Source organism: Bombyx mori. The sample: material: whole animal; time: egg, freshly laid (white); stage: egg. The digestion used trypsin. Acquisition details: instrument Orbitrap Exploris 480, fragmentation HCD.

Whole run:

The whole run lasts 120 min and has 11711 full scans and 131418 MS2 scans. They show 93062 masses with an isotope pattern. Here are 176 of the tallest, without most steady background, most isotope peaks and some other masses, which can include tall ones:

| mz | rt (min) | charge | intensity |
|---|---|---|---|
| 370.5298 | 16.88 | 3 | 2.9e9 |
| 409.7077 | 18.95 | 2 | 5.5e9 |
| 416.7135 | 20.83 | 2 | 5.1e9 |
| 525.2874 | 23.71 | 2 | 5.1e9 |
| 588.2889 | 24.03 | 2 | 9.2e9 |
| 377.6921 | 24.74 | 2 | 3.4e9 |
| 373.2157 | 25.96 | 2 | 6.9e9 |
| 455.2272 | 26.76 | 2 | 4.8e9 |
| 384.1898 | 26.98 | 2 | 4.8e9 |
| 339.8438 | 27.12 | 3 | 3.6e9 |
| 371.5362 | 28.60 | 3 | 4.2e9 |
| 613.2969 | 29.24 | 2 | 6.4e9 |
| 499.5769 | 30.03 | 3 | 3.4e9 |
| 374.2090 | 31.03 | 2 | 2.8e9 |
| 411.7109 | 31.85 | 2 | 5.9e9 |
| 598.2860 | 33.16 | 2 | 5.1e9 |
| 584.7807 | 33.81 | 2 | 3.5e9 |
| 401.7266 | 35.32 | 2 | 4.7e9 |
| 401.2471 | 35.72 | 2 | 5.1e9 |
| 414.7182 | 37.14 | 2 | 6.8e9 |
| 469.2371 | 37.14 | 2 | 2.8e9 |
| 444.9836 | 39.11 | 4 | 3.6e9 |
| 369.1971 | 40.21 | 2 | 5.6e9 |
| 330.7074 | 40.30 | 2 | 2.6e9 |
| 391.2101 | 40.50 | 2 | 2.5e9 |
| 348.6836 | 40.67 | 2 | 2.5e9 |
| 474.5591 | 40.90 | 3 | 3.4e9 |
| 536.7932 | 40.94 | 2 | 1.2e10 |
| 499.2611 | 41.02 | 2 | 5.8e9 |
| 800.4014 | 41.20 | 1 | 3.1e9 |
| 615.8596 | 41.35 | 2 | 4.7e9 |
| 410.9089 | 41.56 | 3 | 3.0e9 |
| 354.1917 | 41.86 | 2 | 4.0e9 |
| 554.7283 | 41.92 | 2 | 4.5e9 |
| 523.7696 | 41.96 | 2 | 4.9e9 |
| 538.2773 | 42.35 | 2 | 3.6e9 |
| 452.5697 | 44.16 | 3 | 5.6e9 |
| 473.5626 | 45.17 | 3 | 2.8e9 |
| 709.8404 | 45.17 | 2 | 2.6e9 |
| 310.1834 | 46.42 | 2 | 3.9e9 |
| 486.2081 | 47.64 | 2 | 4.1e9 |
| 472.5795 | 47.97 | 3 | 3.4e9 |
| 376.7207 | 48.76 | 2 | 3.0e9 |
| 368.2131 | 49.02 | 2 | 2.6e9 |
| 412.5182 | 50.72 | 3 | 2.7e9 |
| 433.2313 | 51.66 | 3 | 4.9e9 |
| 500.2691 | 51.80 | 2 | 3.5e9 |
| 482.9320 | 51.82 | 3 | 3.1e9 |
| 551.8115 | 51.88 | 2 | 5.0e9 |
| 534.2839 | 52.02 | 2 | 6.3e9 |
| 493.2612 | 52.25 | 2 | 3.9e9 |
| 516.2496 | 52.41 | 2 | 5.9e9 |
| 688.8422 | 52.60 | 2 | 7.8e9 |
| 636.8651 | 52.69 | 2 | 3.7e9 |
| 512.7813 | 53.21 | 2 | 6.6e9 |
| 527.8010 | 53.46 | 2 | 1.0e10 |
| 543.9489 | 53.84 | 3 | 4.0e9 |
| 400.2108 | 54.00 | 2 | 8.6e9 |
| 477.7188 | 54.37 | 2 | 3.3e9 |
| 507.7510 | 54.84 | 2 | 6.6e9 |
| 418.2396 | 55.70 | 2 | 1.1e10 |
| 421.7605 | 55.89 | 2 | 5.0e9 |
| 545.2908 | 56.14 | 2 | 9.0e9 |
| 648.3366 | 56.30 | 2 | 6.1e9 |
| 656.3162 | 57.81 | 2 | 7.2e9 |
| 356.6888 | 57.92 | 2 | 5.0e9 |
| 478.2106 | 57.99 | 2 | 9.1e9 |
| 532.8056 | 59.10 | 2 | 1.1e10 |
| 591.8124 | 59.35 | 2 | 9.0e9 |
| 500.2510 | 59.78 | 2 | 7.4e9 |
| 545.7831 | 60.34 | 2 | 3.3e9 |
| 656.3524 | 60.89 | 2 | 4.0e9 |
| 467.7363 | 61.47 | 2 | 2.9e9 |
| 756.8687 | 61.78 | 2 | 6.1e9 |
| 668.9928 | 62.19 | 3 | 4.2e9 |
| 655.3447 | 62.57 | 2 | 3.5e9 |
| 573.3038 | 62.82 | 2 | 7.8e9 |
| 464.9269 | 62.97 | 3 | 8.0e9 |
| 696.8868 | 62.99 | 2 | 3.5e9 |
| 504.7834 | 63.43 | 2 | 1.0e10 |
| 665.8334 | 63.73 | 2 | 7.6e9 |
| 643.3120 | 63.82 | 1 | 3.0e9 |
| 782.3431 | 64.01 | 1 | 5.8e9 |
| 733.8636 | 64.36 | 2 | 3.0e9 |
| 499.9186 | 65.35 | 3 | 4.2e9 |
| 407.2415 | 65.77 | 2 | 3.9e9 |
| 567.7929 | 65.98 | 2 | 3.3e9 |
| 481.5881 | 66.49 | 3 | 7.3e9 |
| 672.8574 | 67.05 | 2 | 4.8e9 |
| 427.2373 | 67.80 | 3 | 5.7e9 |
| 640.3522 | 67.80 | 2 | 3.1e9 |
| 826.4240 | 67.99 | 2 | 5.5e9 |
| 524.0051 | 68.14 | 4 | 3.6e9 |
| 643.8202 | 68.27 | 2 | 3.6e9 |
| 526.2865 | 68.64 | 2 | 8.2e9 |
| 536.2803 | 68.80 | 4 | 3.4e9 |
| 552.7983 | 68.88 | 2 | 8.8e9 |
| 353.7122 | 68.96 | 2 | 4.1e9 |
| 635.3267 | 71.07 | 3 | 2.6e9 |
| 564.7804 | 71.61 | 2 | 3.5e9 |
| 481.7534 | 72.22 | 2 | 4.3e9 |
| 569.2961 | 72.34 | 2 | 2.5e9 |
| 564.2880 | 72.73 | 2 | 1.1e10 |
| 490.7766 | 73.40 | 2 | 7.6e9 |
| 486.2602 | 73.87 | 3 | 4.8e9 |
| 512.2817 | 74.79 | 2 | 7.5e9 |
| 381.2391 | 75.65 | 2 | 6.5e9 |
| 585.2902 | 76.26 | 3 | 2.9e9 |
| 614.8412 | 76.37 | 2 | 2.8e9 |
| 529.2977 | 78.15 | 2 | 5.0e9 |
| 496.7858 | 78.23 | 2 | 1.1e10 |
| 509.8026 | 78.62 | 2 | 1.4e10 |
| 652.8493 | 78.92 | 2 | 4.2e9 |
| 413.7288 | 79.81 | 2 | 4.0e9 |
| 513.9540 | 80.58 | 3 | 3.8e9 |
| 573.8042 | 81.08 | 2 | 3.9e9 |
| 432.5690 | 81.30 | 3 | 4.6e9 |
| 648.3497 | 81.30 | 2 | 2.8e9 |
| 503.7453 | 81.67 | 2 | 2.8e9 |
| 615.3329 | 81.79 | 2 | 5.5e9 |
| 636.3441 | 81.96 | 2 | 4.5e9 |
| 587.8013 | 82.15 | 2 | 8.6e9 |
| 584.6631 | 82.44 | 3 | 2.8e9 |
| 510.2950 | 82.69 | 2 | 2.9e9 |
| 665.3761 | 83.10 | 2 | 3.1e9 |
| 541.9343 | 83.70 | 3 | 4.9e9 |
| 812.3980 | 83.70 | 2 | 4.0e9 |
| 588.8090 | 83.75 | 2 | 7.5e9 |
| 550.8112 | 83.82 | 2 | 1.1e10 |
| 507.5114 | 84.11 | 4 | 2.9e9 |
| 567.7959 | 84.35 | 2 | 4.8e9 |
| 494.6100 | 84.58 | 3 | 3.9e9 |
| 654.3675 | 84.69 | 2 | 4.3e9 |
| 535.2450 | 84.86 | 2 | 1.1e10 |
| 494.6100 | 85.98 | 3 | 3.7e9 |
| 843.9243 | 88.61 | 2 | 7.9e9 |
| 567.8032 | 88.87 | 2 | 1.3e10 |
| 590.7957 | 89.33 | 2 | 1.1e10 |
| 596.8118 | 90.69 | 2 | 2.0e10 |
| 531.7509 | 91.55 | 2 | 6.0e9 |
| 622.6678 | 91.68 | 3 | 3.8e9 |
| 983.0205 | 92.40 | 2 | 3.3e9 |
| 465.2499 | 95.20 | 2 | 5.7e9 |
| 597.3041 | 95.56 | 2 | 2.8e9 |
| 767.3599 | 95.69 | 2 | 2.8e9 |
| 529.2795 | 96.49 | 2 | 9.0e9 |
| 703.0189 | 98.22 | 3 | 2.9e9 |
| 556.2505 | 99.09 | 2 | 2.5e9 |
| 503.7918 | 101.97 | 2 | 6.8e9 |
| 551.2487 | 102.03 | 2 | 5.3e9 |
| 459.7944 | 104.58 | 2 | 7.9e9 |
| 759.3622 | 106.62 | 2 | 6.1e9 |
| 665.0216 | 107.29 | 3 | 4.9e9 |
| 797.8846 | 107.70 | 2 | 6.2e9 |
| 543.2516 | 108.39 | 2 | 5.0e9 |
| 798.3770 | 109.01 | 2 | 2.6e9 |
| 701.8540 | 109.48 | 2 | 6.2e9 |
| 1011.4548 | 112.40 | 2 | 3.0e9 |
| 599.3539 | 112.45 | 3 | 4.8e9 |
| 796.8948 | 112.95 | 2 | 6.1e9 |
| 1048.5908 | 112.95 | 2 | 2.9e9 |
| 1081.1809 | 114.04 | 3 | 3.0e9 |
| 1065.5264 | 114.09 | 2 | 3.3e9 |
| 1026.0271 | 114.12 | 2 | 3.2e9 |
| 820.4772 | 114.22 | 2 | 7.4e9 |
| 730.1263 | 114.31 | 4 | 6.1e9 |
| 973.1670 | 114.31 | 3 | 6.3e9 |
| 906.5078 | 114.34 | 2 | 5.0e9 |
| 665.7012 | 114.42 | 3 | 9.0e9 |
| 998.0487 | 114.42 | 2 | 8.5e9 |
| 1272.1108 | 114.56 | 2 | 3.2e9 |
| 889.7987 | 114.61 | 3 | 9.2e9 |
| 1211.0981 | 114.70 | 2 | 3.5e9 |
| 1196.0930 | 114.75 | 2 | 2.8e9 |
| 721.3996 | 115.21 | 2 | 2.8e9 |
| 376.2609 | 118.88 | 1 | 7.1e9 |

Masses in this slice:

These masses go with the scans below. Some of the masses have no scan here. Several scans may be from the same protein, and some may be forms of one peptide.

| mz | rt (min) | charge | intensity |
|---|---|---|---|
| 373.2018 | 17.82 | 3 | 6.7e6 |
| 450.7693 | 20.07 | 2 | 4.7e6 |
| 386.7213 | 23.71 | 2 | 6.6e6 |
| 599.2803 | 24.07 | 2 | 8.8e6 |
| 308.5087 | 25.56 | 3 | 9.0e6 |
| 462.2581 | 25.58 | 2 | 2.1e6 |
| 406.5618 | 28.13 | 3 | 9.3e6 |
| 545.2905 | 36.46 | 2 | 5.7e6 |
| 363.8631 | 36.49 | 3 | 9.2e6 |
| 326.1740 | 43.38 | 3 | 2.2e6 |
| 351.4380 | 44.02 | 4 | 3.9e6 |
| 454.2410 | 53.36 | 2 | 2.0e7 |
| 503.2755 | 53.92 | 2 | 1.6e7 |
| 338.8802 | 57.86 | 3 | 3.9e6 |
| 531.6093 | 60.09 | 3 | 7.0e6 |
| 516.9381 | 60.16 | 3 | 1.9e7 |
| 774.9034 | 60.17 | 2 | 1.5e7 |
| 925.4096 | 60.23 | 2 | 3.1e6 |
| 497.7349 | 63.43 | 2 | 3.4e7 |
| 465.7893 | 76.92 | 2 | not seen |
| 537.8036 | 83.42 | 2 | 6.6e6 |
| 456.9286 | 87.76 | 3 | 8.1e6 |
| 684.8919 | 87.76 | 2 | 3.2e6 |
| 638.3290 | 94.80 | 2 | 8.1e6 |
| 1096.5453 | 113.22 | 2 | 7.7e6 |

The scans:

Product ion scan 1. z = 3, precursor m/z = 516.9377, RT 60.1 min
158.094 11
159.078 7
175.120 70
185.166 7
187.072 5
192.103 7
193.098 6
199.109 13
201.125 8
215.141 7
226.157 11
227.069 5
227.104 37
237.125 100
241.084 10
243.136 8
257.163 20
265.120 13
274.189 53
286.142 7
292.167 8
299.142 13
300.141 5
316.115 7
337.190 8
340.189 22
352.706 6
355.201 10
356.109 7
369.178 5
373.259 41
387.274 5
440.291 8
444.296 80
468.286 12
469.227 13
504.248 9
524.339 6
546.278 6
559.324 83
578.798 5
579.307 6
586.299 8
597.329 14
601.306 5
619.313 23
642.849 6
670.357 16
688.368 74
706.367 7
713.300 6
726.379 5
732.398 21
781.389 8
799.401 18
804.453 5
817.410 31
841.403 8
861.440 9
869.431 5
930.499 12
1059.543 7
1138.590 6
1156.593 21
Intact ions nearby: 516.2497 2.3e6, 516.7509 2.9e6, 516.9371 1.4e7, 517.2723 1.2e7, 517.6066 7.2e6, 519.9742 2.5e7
Assigned peaks: 237.125 -> a2 | 559.324 -> y5 | 444.296 -> y4 | 688.368 -> y6 | 175.120 -> y1 | 274.189 -> y2 | 373.259 -> y3 | 227.104 -> internal PE | 817.410 -> y7 | 619.313 -> b5 | 340.189 -> internal PEL | 1156.593 -> y10 | 732.398 -> b6 | 257.163 -> y2-NH3 | 799.401 -> y7-H2O | 670.357 -> y6-H2O | 199.109 -> internal PE-CO | 265.120 -> b2 | 930.499 -> y8 | 468.286 -> internal KPEL | 158.094 -> y1-NH3 | 226.157 -> internal KP | 355.201 -> internal KPE | 861.440 -> b7 | 337.190 -> internal KPE-H2O | 292.167 -> internal YK | 243.136 -> internal EL | 286.142 -> internal DAV | 159.078 -> internal DA-CO | 1059.543 -> y9 | 316.115 -> internal EDA | 215.141 -> internal EL-CO | 642.849 -> y11++ | 713.300 -> internal PELEED | 1138.590 -> y10-H2O | 601.306 -> b5-H2O | 578.798 -> y10++ | 187.072 -> internal DA
Matches:
  TYKPELEEDAVVR (near certain)
Source protein: PCI domain-containing protein (101735320, A0A8R2G7Z2)

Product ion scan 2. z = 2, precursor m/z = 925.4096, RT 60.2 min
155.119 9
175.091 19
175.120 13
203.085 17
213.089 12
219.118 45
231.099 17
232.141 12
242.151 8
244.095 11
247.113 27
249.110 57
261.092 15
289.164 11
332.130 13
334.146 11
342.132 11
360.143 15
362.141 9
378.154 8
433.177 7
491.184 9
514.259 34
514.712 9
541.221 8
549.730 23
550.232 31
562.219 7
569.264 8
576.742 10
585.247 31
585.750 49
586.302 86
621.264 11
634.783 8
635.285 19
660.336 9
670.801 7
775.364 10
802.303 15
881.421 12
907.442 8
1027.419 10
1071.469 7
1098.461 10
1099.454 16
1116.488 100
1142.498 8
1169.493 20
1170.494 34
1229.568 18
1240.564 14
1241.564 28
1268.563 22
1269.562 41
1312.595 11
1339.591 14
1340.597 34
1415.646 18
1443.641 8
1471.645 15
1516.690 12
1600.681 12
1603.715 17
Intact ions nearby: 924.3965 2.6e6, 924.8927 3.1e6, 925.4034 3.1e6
Assigned peaks: 1116.488 -> y9 | 219.118 -> a2 | 514.259 -> y4-NH3 | 1340.597 -> y11-H2O | 550.232 -> y9-NH3++ | 247.113 -> b2 | 1229.568 -> y10 | 1415.646 -> y12 | 1603.715 -> y14 | 1099.454 -> y9-NH3 | 175.120 -> y1 | 1516.690 -> y13 | 621.264 -> b6 | 342.132 -> internal PED | 334.146 -> b3 | 775.364 -> y6 | 660.336 -> y5 | 670.801 -> y11-H2O++
Matches:
  M[Oxidation]VSTGELPEDDEENIR (very likely)
Source protein: PCI domain-containing protein (101735320, A0A8R2G7Z2)
Apparently also in the isolation window: DQGDDRDPQAAVAMETE (2+, m/z 924.40): 244.095 -> b2 | 249.110 -> y2 | 378.154 -> y3 | 802.303 -> b7 | 1027.419 -> b9 | 1169.493 -> b11 | 1268.563 -> b12 | 1339.591 -> b13

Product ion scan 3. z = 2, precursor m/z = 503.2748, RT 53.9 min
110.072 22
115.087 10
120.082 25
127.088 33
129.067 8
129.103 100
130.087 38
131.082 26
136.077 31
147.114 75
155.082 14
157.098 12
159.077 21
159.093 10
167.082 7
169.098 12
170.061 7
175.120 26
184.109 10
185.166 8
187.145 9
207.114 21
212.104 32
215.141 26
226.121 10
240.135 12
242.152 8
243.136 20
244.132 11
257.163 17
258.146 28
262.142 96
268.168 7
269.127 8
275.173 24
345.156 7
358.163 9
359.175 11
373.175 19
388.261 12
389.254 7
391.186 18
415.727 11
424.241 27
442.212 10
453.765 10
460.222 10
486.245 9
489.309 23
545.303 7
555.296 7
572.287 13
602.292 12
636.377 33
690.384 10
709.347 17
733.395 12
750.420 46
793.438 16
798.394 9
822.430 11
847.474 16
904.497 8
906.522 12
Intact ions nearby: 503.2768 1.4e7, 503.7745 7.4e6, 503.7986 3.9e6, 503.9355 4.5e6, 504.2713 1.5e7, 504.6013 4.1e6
Assigned peaks: 129.103 -> y1-H2O | 147.114 -> y1 | 750.420 -> y6 | 130.087 -> y1-NH3 | 636.377 -> y5 | 258.146 -> y2-NH3 | 424.241 -> y7++ | 131.082 -> a2 | 120.082 -> Imm-F | 275.173 -> y2 | 489.309 -> y4 | 159.077 -> b2 | 257.163 -> y2-H2O | 847.474 -> y7 | 388.261 -> y3 | 733.395 -> y6-NH3 | 359.175 -> internal PNF | 415.727 -> y7-NH3++ | 460.222 -> internal PNFT | 269.127 -> internal GPN | 904.497 -> y8
Matches:
  TGPNFTIQK (near certain)
Source protein: Troponin T (692913, A0A8R2C620)

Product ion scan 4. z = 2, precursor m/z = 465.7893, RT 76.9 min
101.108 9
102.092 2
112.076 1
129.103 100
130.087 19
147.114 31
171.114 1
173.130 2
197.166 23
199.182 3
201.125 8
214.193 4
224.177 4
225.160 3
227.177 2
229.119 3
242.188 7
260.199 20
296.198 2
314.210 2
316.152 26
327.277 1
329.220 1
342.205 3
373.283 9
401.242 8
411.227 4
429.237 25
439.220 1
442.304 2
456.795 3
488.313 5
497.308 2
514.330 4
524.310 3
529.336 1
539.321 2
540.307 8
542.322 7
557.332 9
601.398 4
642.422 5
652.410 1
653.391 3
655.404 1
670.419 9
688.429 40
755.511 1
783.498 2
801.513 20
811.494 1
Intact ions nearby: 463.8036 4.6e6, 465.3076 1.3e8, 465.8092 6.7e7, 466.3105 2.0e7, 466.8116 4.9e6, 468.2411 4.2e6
Assigned peaks: no assignments
Matches: unassigned
A peptide near this m/z would explain some peaks: KISLDILK (2+, m/z 465.31): 147.114 -> y1 | 242.188 -> b2 | 260.199 -> y2 | 329.220 -> b3 | 373.283 -> y3 | 442.304 -> b4 | 557.332 -> b5 | 688.429 -> y6 | 783.498 -> b7 | 801.513 -> y7

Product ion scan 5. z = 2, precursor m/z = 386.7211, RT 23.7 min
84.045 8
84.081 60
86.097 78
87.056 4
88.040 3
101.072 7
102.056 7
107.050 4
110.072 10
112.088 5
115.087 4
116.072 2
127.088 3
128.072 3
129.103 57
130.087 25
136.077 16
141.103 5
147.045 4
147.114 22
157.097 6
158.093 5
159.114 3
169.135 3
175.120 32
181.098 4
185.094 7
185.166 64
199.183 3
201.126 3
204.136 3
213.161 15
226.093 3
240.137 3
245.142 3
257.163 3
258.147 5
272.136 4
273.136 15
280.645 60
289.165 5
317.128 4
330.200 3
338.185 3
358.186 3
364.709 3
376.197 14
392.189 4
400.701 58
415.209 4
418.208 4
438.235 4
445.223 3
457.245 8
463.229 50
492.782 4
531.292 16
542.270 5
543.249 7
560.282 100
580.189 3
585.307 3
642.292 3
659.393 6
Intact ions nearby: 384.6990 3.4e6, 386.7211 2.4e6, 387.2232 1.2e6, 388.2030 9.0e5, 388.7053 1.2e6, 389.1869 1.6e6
Assigned peaks: 560.282 -> y5 | 86.097 -> Imm-L/I | 185.166 -> a2 | 280.645 -> y5++ | 463.229 -> y4 | 175.120 -> y1 | 213.161 -> b2 | 376.197 -> y3 | 185.094 -> internal PS | 157.097 -> internal PS-CO | 289.165 -> y2 | 542.270 -> y5-H2O | 158.093 -> y1-NH3 | 112.088 -> Imm-R-NH3 | 87.056 -> Imm-N | 272.136 -> y2-NH3 | 358.186 -> y3-H2O | 445.223 -> y4-H2O
Matches:
  VLPSSNR (near certain)
Source protein: Large ribosomal subunit protein uL2 (RpL8, Q5UAT2)

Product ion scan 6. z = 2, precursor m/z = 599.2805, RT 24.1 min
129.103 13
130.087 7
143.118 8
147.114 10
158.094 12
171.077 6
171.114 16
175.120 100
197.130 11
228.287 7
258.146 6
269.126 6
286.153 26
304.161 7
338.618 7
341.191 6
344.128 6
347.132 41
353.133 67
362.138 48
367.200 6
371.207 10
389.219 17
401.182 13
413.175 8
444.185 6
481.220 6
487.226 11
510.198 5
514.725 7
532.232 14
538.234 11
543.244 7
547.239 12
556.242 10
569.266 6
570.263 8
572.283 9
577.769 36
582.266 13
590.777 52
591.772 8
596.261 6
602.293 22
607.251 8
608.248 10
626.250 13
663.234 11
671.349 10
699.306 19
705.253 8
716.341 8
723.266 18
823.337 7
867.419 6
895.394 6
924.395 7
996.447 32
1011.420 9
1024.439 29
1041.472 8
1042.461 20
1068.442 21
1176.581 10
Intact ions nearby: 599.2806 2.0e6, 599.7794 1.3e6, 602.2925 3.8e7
Assigned peaks: no assignments
Matches: no confident match

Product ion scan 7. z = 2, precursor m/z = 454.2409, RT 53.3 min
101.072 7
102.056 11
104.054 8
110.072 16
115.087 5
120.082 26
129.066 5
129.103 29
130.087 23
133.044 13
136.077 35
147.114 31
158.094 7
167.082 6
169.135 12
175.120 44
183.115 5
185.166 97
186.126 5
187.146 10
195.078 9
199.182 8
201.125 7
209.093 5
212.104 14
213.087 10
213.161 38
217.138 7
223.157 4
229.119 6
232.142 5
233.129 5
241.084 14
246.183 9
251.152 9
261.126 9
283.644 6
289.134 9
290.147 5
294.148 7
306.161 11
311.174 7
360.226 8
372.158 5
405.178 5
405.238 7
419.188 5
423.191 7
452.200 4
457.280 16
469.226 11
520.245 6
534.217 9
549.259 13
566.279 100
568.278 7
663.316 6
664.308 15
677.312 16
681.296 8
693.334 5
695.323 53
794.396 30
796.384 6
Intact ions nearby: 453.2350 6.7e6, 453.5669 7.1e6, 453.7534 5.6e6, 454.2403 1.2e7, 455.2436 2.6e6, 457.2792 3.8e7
Assigned peaks: 566.279 -> y4 | 185.166 -> a2 | 695.323 -> y5 | 175.120 -> y1 | 213.161 -> b2 | 136.077 -> Imm-Y | 794.396 -> y6 | 677.312 -> y5-H2O | 549.259 -> y4-NH3 | 469.226 -> y3 | 306.161 -> y2 | 102.056 -> Imm-E | 261.126 -> internal PY | 289.134 -> y2-NH3 | 104.054 -> Imm-M | 201.125 -> internal VE-CO | 158.094 -> y1-NH3 | 229.119 -> internal VE | 283.644 -> y4++ | 233.129 -> internal PY-CO | 452.200 -> y3-NH3
Matches:
  IVEPYMR (near certain)
Source protein: PCI domain-containing protein (101735320, A0A8R2G7Z2)

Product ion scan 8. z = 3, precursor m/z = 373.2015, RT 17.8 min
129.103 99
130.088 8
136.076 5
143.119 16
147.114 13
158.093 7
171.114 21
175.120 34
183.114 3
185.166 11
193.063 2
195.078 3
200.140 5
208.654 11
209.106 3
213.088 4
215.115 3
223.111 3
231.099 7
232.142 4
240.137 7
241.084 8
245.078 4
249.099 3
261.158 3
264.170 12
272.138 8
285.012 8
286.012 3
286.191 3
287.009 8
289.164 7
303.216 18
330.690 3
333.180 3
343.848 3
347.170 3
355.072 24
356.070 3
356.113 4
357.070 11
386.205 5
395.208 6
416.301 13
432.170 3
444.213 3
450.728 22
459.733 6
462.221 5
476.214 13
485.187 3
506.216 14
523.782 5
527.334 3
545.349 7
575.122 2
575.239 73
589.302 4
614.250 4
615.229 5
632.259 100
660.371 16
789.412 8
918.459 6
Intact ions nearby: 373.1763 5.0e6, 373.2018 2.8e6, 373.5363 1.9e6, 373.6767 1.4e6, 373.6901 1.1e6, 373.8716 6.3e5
Assigned peaks: 175.120 -> y1 | 450.728 -> y7-H2O++ | 303.216 -> y2 | 660.371 -> y5 | 416.301 -> y3 | 264.170 -> y4-H2O++ | 208.654 -> y3++ | 789.412 -> y6 | 545.349 -> y4 | 158.093 -> y1-NH3 | 395.208 -> y6++ | 459.733 -> y7++ | 918.459 -> y7 | 386.205 -> y6-H2O++ | 523.782 -> y8++ | 200.140 -> b2 | 330.690 -> y5++ | 286.191 -> y2-NH3 | 183.114 -> b2-NH3 | 527.334 -> y4-H2O
Matches:
  AKEEDELKR (near certain)
Source protein: Troponin T (692913, A0A8R2C620)

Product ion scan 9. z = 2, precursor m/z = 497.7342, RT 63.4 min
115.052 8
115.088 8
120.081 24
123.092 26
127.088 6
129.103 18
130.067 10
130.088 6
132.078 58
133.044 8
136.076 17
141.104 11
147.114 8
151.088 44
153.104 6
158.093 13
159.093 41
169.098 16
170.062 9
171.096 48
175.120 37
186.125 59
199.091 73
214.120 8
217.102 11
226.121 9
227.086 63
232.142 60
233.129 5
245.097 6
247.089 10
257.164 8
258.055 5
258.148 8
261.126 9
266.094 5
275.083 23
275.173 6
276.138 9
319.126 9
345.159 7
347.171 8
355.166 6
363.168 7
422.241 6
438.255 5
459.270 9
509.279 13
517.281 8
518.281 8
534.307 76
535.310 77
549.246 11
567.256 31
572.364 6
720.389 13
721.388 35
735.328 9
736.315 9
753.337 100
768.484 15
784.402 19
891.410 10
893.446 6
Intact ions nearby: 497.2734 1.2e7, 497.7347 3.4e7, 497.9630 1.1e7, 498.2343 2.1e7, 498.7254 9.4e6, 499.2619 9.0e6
Assigned peaks: 534.307 -> y4 | 159.093 -> Imm-W | 175.120 -> y1 | 275.083 -> b2 | 136.076 -> Imm-Y | 158.093 -> y1-NH3 | 720.389 -> y5 | 247.089 -> a2 | 257.164 -> y2-NH3 | 133.044 -> Imm-C(cam) | 517.281 -> y4-NH3 | 258.055 -> b2-NH3
Matches:
  NC[Carbamidomethyl]WPYVR (very likely)
Source protein: Large ribosomal subunit protein uL2 (RpL8, Q5UAT2)

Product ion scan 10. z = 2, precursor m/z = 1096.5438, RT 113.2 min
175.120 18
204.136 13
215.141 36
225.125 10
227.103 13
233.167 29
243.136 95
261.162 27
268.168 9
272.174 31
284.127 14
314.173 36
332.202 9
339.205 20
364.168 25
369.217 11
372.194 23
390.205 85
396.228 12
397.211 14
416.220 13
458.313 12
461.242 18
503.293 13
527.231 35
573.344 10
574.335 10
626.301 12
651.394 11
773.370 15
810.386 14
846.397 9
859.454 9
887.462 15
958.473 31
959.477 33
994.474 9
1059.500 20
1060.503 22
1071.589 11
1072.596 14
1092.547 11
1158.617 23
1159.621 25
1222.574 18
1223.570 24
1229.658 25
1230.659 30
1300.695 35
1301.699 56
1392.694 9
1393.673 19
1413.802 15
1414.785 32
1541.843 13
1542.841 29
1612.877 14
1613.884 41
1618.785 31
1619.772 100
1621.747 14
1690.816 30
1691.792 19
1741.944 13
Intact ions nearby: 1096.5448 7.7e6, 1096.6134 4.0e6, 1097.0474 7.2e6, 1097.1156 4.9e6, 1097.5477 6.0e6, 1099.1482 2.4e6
Assigned peaks: 243.136 -> b2 | 390.205 -> b3 | 215.141 -> a2 | 527.231 -> y4 | 1618.785 -> y14 | 364.168 -> y3 | 1223.570 -> y10 13C | 372.194 -> b3-H2O | 1060.503 -> y9 13C | 1059.500 -> y9 | 1222.574 -> y10 | 773.370 -> y6 | 397.211 -> internal PEGL | 284.127 -> internal PEG | 204.136 -> y2 | 503.293 -> b4 | 626.301 -> y5 | 574.335 -> b5 | 225.125 -> b2-H2O | 332.202 -> internal FIA
Matches:
  ELFIAPEGLYTGQFVYC[Carbamidomethyl]GK (near certain)
Source protein: Large ribosomal subunit protein uL2 (RpL8, Q5UAT2)

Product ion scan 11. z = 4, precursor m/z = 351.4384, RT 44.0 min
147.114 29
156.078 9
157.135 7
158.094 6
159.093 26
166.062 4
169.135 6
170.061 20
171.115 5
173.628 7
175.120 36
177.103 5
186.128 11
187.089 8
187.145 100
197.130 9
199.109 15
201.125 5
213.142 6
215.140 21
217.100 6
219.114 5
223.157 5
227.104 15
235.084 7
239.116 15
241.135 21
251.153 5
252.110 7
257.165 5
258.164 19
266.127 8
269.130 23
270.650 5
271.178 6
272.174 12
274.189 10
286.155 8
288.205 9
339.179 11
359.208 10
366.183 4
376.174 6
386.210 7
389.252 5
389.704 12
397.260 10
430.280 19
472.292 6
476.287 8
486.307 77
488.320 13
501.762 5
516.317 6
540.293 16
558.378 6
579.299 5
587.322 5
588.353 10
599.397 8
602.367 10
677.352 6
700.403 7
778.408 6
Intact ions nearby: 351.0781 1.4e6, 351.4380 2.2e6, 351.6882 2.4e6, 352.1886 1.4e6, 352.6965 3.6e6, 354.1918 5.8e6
Assigned peaks: 147.114 -> y1 | 159.093 -> Imm-W | 258.164 -> a2 | 540.293 -> y4 | 389.704 -> y6++ | 339.179 -> y5++ | 286.155 -> b2 | 386.210 -> y3-NH3 | 778.408 -> y6 | 677.352 -> y5 | 257.165 -> y2-H2O | 501.762 -> y8-H2O++ | 270.650 -> y4++
Matches:
  WVPEITHHQQK (near certain)
Source protein: Cdc42 homolog (101742319, A0A8R2AXP0)
Apparently also in the isolation window: VNHLDISPR (3+, m/z 350.86): 175.120 -> y1 | 272.174 -> y2 | 359.208 -> y3 | 472.292 -> y4 | 587.322 -> y5 | 700.403 -> y6

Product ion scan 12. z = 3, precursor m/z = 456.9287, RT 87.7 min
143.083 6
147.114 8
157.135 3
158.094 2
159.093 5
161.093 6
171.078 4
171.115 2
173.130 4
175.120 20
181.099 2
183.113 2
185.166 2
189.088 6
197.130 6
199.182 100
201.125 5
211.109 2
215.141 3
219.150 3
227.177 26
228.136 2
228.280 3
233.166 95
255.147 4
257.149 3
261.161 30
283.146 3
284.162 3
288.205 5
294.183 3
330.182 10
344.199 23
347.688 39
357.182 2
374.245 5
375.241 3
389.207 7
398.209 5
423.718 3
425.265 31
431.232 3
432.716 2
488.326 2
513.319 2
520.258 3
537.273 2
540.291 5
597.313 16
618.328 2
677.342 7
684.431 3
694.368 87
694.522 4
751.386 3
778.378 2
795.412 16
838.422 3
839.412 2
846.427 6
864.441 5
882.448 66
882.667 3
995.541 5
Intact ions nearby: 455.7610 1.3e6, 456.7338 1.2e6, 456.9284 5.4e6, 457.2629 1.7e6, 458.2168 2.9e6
Assigned peaks: 199.182 -> a2 | 233.166 -> internal IF-CO | 694.368 -> y6 | 882.448 -> y8 | 347.688 -> y6++ | 425.265 -> y3 | 261.161 -> internal IF | 227.177 -> b2 | 175.120 -> y1 | 597.313 -> y5 | 795.412 -> y7 | 389.207 -> y7-H2O++ | 677.342 -> y6-NH3 | 189.088 -> internal ST | 161.093 -> internal ST-CO | 995.541 -> y9 | 288.205 -> y2 | 201.125 -> internal LS | 864.441 -> y8-H2O | 374.245 -> b3 | 540.291 -> y4 | 398.209 -> y7++ | 171.078 -> internal ST-H2O | 173.130 -> internal LS-CO | 520.258 -> internal PGDHL | 183.113 -> internal LS-H2O | 158.094 -> y1-NH3
Matches:
  LIFLSTPGDHLR (near certain)
Source protein: Palmitoyl-protein thioesterase 1 (A0A8R2AKX1)

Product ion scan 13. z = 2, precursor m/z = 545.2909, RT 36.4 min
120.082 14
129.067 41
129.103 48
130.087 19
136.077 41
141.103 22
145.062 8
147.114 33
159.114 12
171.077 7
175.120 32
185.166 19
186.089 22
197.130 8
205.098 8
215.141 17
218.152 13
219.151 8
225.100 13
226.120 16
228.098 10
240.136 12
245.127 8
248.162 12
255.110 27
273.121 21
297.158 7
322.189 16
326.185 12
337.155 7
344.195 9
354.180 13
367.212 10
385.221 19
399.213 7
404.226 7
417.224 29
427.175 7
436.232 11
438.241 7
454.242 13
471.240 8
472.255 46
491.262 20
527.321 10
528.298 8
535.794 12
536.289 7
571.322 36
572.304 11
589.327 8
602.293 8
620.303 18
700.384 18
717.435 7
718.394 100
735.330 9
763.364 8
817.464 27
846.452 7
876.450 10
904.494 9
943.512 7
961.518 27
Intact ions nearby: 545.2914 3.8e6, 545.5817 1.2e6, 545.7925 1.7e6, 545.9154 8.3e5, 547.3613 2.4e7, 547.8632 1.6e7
Assigned peaks: 718.394 -> y6 | 129.103 -> y1-H2O | 472.255 -> y4 | 129.067 -> b2 | 571.322 -> y5 | 147.114 -> y1 | 817.464 -> y7 | 255.110 -> b4-H2O | 961.518 -> y9 | 186.089 -> b3 | 273.121 -> b4 | 385.221 -> y3 | 130.087 -> y1-NH3 | 700.384 -> y6-H2O | 120.082 -> Imm-F | 454.242 -> y4-H2O | 354.180 -> b5-H2O | 225.100 -> internal SH | 248.162 -> y2 | 367.212 -> y3-H2O | 904.494 -> y8 | 245.127 -> a4 | 145.062 -> internal GS | 471.240 -> internal FVSH | 536.289 -> parent-H2O++ | 943.512 -> y9-H2O
Matches:
  GAGSVFVSHTK (near certain)
Source protein: Large ribosomal subunit protein uL2 (RpL8, Q5UAT2)

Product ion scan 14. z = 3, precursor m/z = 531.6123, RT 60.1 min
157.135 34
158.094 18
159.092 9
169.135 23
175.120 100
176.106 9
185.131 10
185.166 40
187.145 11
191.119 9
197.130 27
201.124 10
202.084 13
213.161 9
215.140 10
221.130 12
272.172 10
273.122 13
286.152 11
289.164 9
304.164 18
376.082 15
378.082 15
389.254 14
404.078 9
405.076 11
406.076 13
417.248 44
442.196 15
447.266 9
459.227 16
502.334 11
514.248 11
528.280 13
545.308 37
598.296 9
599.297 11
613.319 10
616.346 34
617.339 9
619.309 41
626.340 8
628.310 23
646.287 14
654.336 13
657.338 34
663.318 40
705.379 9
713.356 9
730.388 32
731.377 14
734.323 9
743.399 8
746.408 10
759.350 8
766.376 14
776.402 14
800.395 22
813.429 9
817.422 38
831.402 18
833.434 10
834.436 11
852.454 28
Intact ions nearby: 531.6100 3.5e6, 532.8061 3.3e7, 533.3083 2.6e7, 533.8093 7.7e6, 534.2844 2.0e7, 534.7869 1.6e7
Assigned peaks: 175.120 -> y1 | 417.248 -> y3 | 663.318 -> b6 | 817.422 -> y7 | 545.308 -> y4 | 616.346 -> y5 | 730.388 -> y6 | 800.395 -> y7-NH3 | 158.094 -> y1-NH3 | 304.164 -> y2 | 459.227 -> b4 | 442.196 -> b4-NH3 | 776.402 -> b7 | 646.287 -> b6-NH3 | 273.122 -> internal SNA | 528.280 -> y4-NH3 | 202.084 -> internal SN | 286.152 -> y2-H2O | 201.124 -> internal LS | 713.356 -> y6-NH3
Matches:
  KSENFGLSNAQLER (very likely)
Source protein: Troponin T (692913, A0A8R2C620)

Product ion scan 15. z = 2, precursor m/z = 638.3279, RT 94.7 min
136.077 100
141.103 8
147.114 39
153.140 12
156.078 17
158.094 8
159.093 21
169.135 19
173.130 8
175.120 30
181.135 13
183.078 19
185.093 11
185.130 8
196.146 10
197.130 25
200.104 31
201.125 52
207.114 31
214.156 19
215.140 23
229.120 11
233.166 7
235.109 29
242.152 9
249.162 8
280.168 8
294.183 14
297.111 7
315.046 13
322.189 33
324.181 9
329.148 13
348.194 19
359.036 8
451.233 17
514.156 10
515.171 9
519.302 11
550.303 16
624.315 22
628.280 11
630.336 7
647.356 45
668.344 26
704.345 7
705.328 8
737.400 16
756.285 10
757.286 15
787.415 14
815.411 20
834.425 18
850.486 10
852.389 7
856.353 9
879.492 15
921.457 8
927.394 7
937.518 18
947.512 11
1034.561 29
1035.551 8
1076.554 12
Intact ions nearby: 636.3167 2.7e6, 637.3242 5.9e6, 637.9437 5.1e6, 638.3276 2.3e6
Assigned peaks: 147.114 -> y1 | 200.104 -> b2 | 159.093 -> Imm-W | 183.078 -> b2-NH3 | 834.425 -> y6 | 329.148 -> b3 | 1076.554 -> y8 | 947.512 -> y7 | 519.302 -> y4 | 630.336 -> y5-H2O
Matches:
  AQELWEC[Carbamidomethyl]IVK (near certain)
Source protein: Troponin T (692913, A0A8R2C620)

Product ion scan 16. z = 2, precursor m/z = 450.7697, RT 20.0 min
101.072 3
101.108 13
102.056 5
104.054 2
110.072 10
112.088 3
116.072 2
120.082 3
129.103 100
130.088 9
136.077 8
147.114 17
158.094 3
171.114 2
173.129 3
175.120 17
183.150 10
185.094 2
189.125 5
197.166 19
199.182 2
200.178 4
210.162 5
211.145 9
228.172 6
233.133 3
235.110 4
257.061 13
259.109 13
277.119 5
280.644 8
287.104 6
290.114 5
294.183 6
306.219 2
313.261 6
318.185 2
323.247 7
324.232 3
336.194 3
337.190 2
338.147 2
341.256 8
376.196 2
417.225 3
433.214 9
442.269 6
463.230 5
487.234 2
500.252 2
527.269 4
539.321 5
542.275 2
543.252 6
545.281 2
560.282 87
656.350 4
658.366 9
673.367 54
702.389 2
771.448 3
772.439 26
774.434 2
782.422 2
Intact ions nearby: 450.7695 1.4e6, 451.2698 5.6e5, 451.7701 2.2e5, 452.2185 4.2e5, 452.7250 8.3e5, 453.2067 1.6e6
Compared with scan 5, the neutral mass is about 128.10 Da heavier. The peaks in common include scan 5's y1, y3, y4, y5 and y5++. Shifted by that mass: scan 5's b2 to 341.256 (b3 here).
Assigned peaks: 560.282 -> y5 | 673.367 -> y6 | 772.439 -> y7 | 175.120 -> y1 | 101.108 -> a1 | 211.145 -> b2-NH3 | 341.256 -> b3 | 280.644 -> y5++ | 323.247 -> b3-H2O | 543.252 -> y5-NH3 | 228.172 -> b2 | 313.261 -> a3 | 463.230 -> y4 | 210.162 -> b2-H2O | 200.178 -> a2 | 112.088 -> Imm-R-NH3 | 324.232 -> b3-NH3 | 158.094 -> y1-NH3 | 376.196 -> y3 | 185.094 -> internal PS | 337.190 -> y6++ | 542.275 -> y5-H2O
Matches:
  KVLPSSNR (near certain)
Source protein: Large ribosomal subunit protein uL2 (RpL8, Q5UAT2)

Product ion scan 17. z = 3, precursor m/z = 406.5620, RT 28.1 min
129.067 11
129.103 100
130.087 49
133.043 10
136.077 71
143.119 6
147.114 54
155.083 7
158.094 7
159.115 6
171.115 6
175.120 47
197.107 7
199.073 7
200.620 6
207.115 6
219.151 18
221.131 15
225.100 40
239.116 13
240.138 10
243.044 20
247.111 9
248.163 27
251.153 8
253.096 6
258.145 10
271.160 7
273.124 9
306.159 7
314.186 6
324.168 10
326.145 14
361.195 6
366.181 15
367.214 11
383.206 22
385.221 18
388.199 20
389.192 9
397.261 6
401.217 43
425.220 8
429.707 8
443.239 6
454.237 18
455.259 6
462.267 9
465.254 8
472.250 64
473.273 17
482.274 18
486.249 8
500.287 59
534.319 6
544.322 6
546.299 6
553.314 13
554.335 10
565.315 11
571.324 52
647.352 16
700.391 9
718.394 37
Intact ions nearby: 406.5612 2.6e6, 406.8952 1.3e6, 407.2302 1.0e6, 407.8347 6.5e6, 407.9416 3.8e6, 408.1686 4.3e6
Compared with scan 13, the neutral mass is about 128.10 Da heavier. The peaks in common include that scan's y1, y2, y3, y4, y5 and y6. Shifted by that mass: that scan's b3 to 314.186 (b4 here), b4 to 401.217 (b5 here).
Assigned peaks: 129.103 -> y1-H2O | 472.250 -> y4 | 500.287 -> b6 | 147.114 -> y1 | 571.324 -> y5 | 130.087 -> y1-NH3 | 401.217 -> b5 | 225.100 -> internal SH | 718.394 -> y6 | 248.163 -> y2 | 383.206 -> b5-H2O | 385.221 -> y3 | 482.274 -> b6-H2O | 647.352 -> b7 | 553.314 -> y5-H2O | 239.116 -> internal HT | 367.214 -> y3-H2O | 129.067 -> internal GA | 240.138 -> b3-NH3 | 324.168 -> internal VSH | 700.391 -> y6-H2O | 273.124 -> internal GAGS | 425.220 -> internal VSHT | 306.159 -> internal VSH-H2O | 197.107 -> internal SH-CO | 314.186 -> b4
Matches:
  KGAGSVFVSHTK (near certain)
Source protein: Large ribosomal subunit protein uL2 (RpL8, Q5UAT2)

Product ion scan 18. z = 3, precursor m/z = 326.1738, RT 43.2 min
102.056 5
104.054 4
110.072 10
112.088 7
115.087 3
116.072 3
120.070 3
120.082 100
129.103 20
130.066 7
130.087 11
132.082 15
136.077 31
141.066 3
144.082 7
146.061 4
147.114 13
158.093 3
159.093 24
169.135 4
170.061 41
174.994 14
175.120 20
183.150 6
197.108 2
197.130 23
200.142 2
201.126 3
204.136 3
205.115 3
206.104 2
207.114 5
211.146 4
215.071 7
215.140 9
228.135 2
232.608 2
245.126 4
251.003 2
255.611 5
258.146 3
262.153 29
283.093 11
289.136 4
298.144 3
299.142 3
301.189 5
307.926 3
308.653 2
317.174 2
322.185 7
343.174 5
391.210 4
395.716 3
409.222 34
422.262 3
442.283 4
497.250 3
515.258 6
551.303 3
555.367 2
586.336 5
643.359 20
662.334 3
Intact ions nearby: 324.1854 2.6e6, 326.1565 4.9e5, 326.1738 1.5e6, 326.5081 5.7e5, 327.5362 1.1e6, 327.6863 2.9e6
Assigned peaks: 120.082 -> Imm-F | 159.093 -> Imm-W | 129.103 -> y1-H2O | 643.359 -> y6 | 147.114 -> y1 | 130.087 -> y1-NH3 | 322.185 -> y6++ | 112.088 -> Imm-R-NH3 | 586.336 -> y5 | 102.056 -> Imm-E | 301.189 -> y3 | 343.174 -> internal GER | 204.136 -> y2 | 395.716 -> y7++
Matches:
  WFGERPGK (near certain)
Source protein: Troponin T (692913, A0A8R2C620)

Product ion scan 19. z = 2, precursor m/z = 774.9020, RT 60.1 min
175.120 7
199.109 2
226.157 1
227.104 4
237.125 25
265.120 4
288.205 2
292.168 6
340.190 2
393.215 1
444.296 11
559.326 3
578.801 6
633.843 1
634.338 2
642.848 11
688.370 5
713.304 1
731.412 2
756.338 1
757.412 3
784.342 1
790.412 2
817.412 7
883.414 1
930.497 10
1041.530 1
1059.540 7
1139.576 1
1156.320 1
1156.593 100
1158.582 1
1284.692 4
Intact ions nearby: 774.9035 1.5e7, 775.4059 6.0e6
Same neutral mass as scan 1, in a different charge state and at about the same time. The peaks in common include scan 1's y5, y6, y7, y8, y9, y10, y10++ and y11++.
Assigned peaks: 1156.593 -> y10 | 237.125 -> a2 | 444.296 -> y4 | 642.848 -> y11++ | 930.497 -> y8 | 175.120 -> y1 | 817.412 -> y7 | 1059.540 -> y9 | 292.168 -> internal YK | 578.801 -> y10++ | 688.370 -> y6 | 1284.692 -> y11 | 265.120 -> b2 | 227.104 -> internal PE | 559.326 -> y5 | 634.338 -> y11-NH3++ | 199.109 -> internal PE-CO | 340.190 -> internal PEL | 1139.576 -> y10-NH3 | 633.843 -> y11-H2O++ | 393.215 -> b3 | 226.157 -> internal KP | 1041.530 -> y9-H2O | 713.304 -> internal PELEED
Matches:
  TYKPELEEDAVVR (near certain)
Source protein: PCI domain-containing protein (101735320, A0A8R2G7Z2)

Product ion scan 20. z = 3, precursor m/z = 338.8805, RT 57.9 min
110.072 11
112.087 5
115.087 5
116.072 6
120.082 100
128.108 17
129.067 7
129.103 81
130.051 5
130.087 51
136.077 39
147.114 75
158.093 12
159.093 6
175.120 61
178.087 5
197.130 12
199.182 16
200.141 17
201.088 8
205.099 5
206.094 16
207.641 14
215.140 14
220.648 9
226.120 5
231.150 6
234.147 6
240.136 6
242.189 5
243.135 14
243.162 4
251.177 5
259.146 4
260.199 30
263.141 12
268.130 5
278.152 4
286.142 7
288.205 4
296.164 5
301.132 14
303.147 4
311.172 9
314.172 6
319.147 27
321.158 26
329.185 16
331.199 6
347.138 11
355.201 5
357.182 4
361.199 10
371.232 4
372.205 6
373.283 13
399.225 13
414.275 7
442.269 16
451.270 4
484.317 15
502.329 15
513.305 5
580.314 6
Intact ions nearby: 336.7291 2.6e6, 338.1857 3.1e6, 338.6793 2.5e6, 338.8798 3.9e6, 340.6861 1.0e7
Assigned peaks: 129.103 -> y1-H2O | 147.114 -> y1 | 130.087 -> y1-NH3 | 260.199 -> y2 | 200.141 -> b2 | 329.185 -> b3 | 442.269 -> b4 | 484.317 -> y4-H2O | 502.329 -> y4 | 373.283 -> y3 | 311.172 -> b3-H2O | 414.275 -> a4 | 314.172 -> internal ELA | 296.164 -> internal ELA-H2O | 242.189 -> y2-H2O | 513.305 -> b5 | 371.232 -> internal KEL
Matches:
  AKELAELIK (near certain)
Source protein: PCI domain-containing protein (101735320, A0A8R2G7Z2)

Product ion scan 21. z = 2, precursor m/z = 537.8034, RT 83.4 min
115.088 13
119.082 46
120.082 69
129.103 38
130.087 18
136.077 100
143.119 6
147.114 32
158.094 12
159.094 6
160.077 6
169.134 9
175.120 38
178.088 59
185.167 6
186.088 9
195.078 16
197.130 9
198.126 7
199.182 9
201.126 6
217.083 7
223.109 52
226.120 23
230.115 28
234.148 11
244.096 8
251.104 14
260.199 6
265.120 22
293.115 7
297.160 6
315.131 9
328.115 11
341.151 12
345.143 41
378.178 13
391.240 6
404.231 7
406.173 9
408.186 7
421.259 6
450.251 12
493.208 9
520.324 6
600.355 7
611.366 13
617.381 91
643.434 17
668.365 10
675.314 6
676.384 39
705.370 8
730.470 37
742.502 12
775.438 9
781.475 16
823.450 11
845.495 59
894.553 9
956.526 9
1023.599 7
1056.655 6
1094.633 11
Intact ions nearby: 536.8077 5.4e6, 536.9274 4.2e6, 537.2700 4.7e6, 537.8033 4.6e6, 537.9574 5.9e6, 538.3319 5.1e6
Assigned peaks: 617.381 -> y5 | 120.082 -> Imm-F | 845.495 -> y7 | 345.143 -> b3 | 175.120 -> y1 | 730.470 -> y6 | 230.115 -> b2 | 158.094 -> y1-NH3 | 328.115 -> b3-NH3 | 956.526 -> y8-NH3 | 600.355 -> y5-NH3 | 404.231 -> y3-NH3 | 421.259 -> y3 | 520.324 -> y4
Matches:
  TQDLPVFVR (near certain)
Source protein: Uncharacterized protein (A0A8R1WJM9)
Apparently also in the isolation window: YEPQAELGLSHVLR (3+, m/z 537.96): 293.115 -> b2 | 611.366 -> y5 | 781.475 -> y7 | 894.553 -> y8 | 1023.599 -> y9 | 1094.633 -> y10

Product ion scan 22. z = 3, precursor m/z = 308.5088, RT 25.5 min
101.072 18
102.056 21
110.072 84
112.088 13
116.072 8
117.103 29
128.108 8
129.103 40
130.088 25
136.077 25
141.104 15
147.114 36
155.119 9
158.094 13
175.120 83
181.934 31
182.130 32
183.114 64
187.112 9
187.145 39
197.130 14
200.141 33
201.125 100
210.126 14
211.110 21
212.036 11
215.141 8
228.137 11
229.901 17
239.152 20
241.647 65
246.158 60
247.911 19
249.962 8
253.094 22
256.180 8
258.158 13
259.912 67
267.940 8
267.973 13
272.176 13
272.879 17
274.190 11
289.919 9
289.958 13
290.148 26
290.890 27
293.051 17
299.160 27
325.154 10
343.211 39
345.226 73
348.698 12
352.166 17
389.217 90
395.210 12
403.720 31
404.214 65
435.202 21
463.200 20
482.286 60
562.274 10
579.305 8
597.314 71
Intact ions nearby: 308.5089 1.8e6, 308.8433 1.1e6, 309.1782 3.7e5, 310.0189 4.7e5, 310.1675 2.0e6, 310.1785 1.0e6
Assigned peaks: 110.072 -> Imm-H | 175.120 -> y1 | 345.226 -> y3 | 597.314 -> y5 | 241.647 -> y4++ | 404.214 -> y7-NH3++ | 246.158 -> y2 | 482.286 -> y4 | 200.141 -> a2 | 403.720 -> y7-H2O++ | 299.160 -> y5++ | 290.148 -> b5++ | 253.094 -> internal DH | 211.110 -> b2-NH3 | 101.072 -> Imm-Q | 352.166 -> internal VDH | 210.126 -> b2-H2O | 112.088 -> Imm-R-NH3 | 158.094 -> y1-NH3 | 348.698 -> y6++ | 228.137 -> b2 | 579.305 -> y5-H2O
Matches:
  VQVDHVAR (near certain)
Source protein: PCI domain-containing protein (101735320, A0A8R2G7Z2)

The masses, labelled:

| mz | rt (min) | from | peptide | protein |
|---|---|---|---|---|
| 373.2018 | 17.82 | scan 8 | AKEEDELKR | Troponin T (A0A8R2C620) |
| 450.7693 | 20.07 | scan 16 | KVLPSSNR | RpL8 |
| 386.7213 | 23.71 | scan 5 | VLPSSNR | RpL8 |
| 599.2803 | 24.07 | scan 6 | unknown | - |
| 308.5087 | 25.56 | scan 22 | VQVDHVAR | PCI domain-containing protein (A0A8R2G7Z2) |
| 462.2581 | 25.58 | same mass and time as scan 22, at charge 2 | VQVDHVAR | PCI domain-containing protein (A0A8R2G7Z2) |
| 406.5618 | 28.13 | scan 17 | KGAGSVFVSHTK | RpL8 |
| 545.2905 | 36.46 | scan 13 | GAGSVFVSHTK | RpL8 |
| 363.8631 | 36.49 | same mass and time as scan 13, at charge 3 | GAGSVFVSHTK | RpL8 |
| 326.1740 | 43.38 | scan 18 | WFGERPGK | Troponin T (A0A8R2C620) |
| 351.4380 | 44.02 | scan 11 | WVPEITHHQQK | Cdc42 homolog (A0A8R2AXP0) |
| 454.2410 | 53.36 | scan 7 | IVEPYMR | PCI domain-containing protein (A0A8R2G7Z2) |
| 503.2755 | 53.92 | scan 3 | TGPNFTIQK | Troponin T (A0A8R2C620) |
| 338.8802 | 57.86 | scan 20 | AKELAELIK | PCI domain-containing protein (A0A8R2G7Z2) |
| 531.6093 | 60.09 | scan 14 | KSENFGLSNAQLER | Troponin T (A0A8R2C620) |
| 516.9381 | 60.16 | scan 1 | TYKPELEEDAVVR | PCI domain-containing protein (A0A8R2G7Z2) |
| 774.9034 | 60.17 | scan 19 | TYKPELEEDAVVR | PCI domain-containing protein (A0A8R2G7Z2) |
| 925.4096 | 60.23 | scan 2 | M[Oxidation]VSTGELPEDDEENIR | PCI domain-containing protein (A0A8R2G7Z2) |
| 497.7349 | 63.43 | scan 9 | NC[Carbamidomethyl]WPYVR | RpL8 |
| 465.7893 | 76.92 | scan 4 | unknown | - |
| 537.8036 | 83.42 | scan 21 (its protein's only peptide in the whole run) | TQDLPVFVR | Uncharacterized protein (A0A8R1WJM9) (rests on one peptide) |
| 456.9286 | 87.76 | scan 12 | LIFLSTPGDHLR | Palmitoyl-protein thioesterase 1 (A0A8R2AKX1) |
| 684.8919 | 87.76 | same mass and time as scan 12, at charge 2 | LIFLSTPGDHLR | Palmitoyl-protein thioesterase 1 (A0A8R2AKX1) |
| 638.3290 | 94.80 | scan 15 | AQELWEC[Carbamidomethyl]IVK | Troponin T (A0A8R2C620) |
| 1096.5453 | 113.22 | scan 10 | ELFIAPEGLYTGQFVYC[Carbamidomethyl]GK | RpL8 |

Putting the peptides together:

- Scans 1, 2, 7, 19, 20 and 22: 5 peptides of PCI domain-containing protein (101735320, A0A8R2G7Z2). These scans cover residues 28-43, 62-70, 307-319 and 337-351 of its 421 residues.
- Scans 3, 8, 14, 15 and 18: 5 peptides of Troponin T (692913, A0A8R2C620). These scans cover residues 68-76, 145-167, 203-212 and 320-327 of its 389 residues.
- Scans 5, 9, 10, 13, 16 and 17: 6 peptides of Large ribosomal subunit protein uL2 (RpL8, Q5UAT2). These scans cover residues 10-21, 74-92, 156-163 and 194-200 of its 257 residues.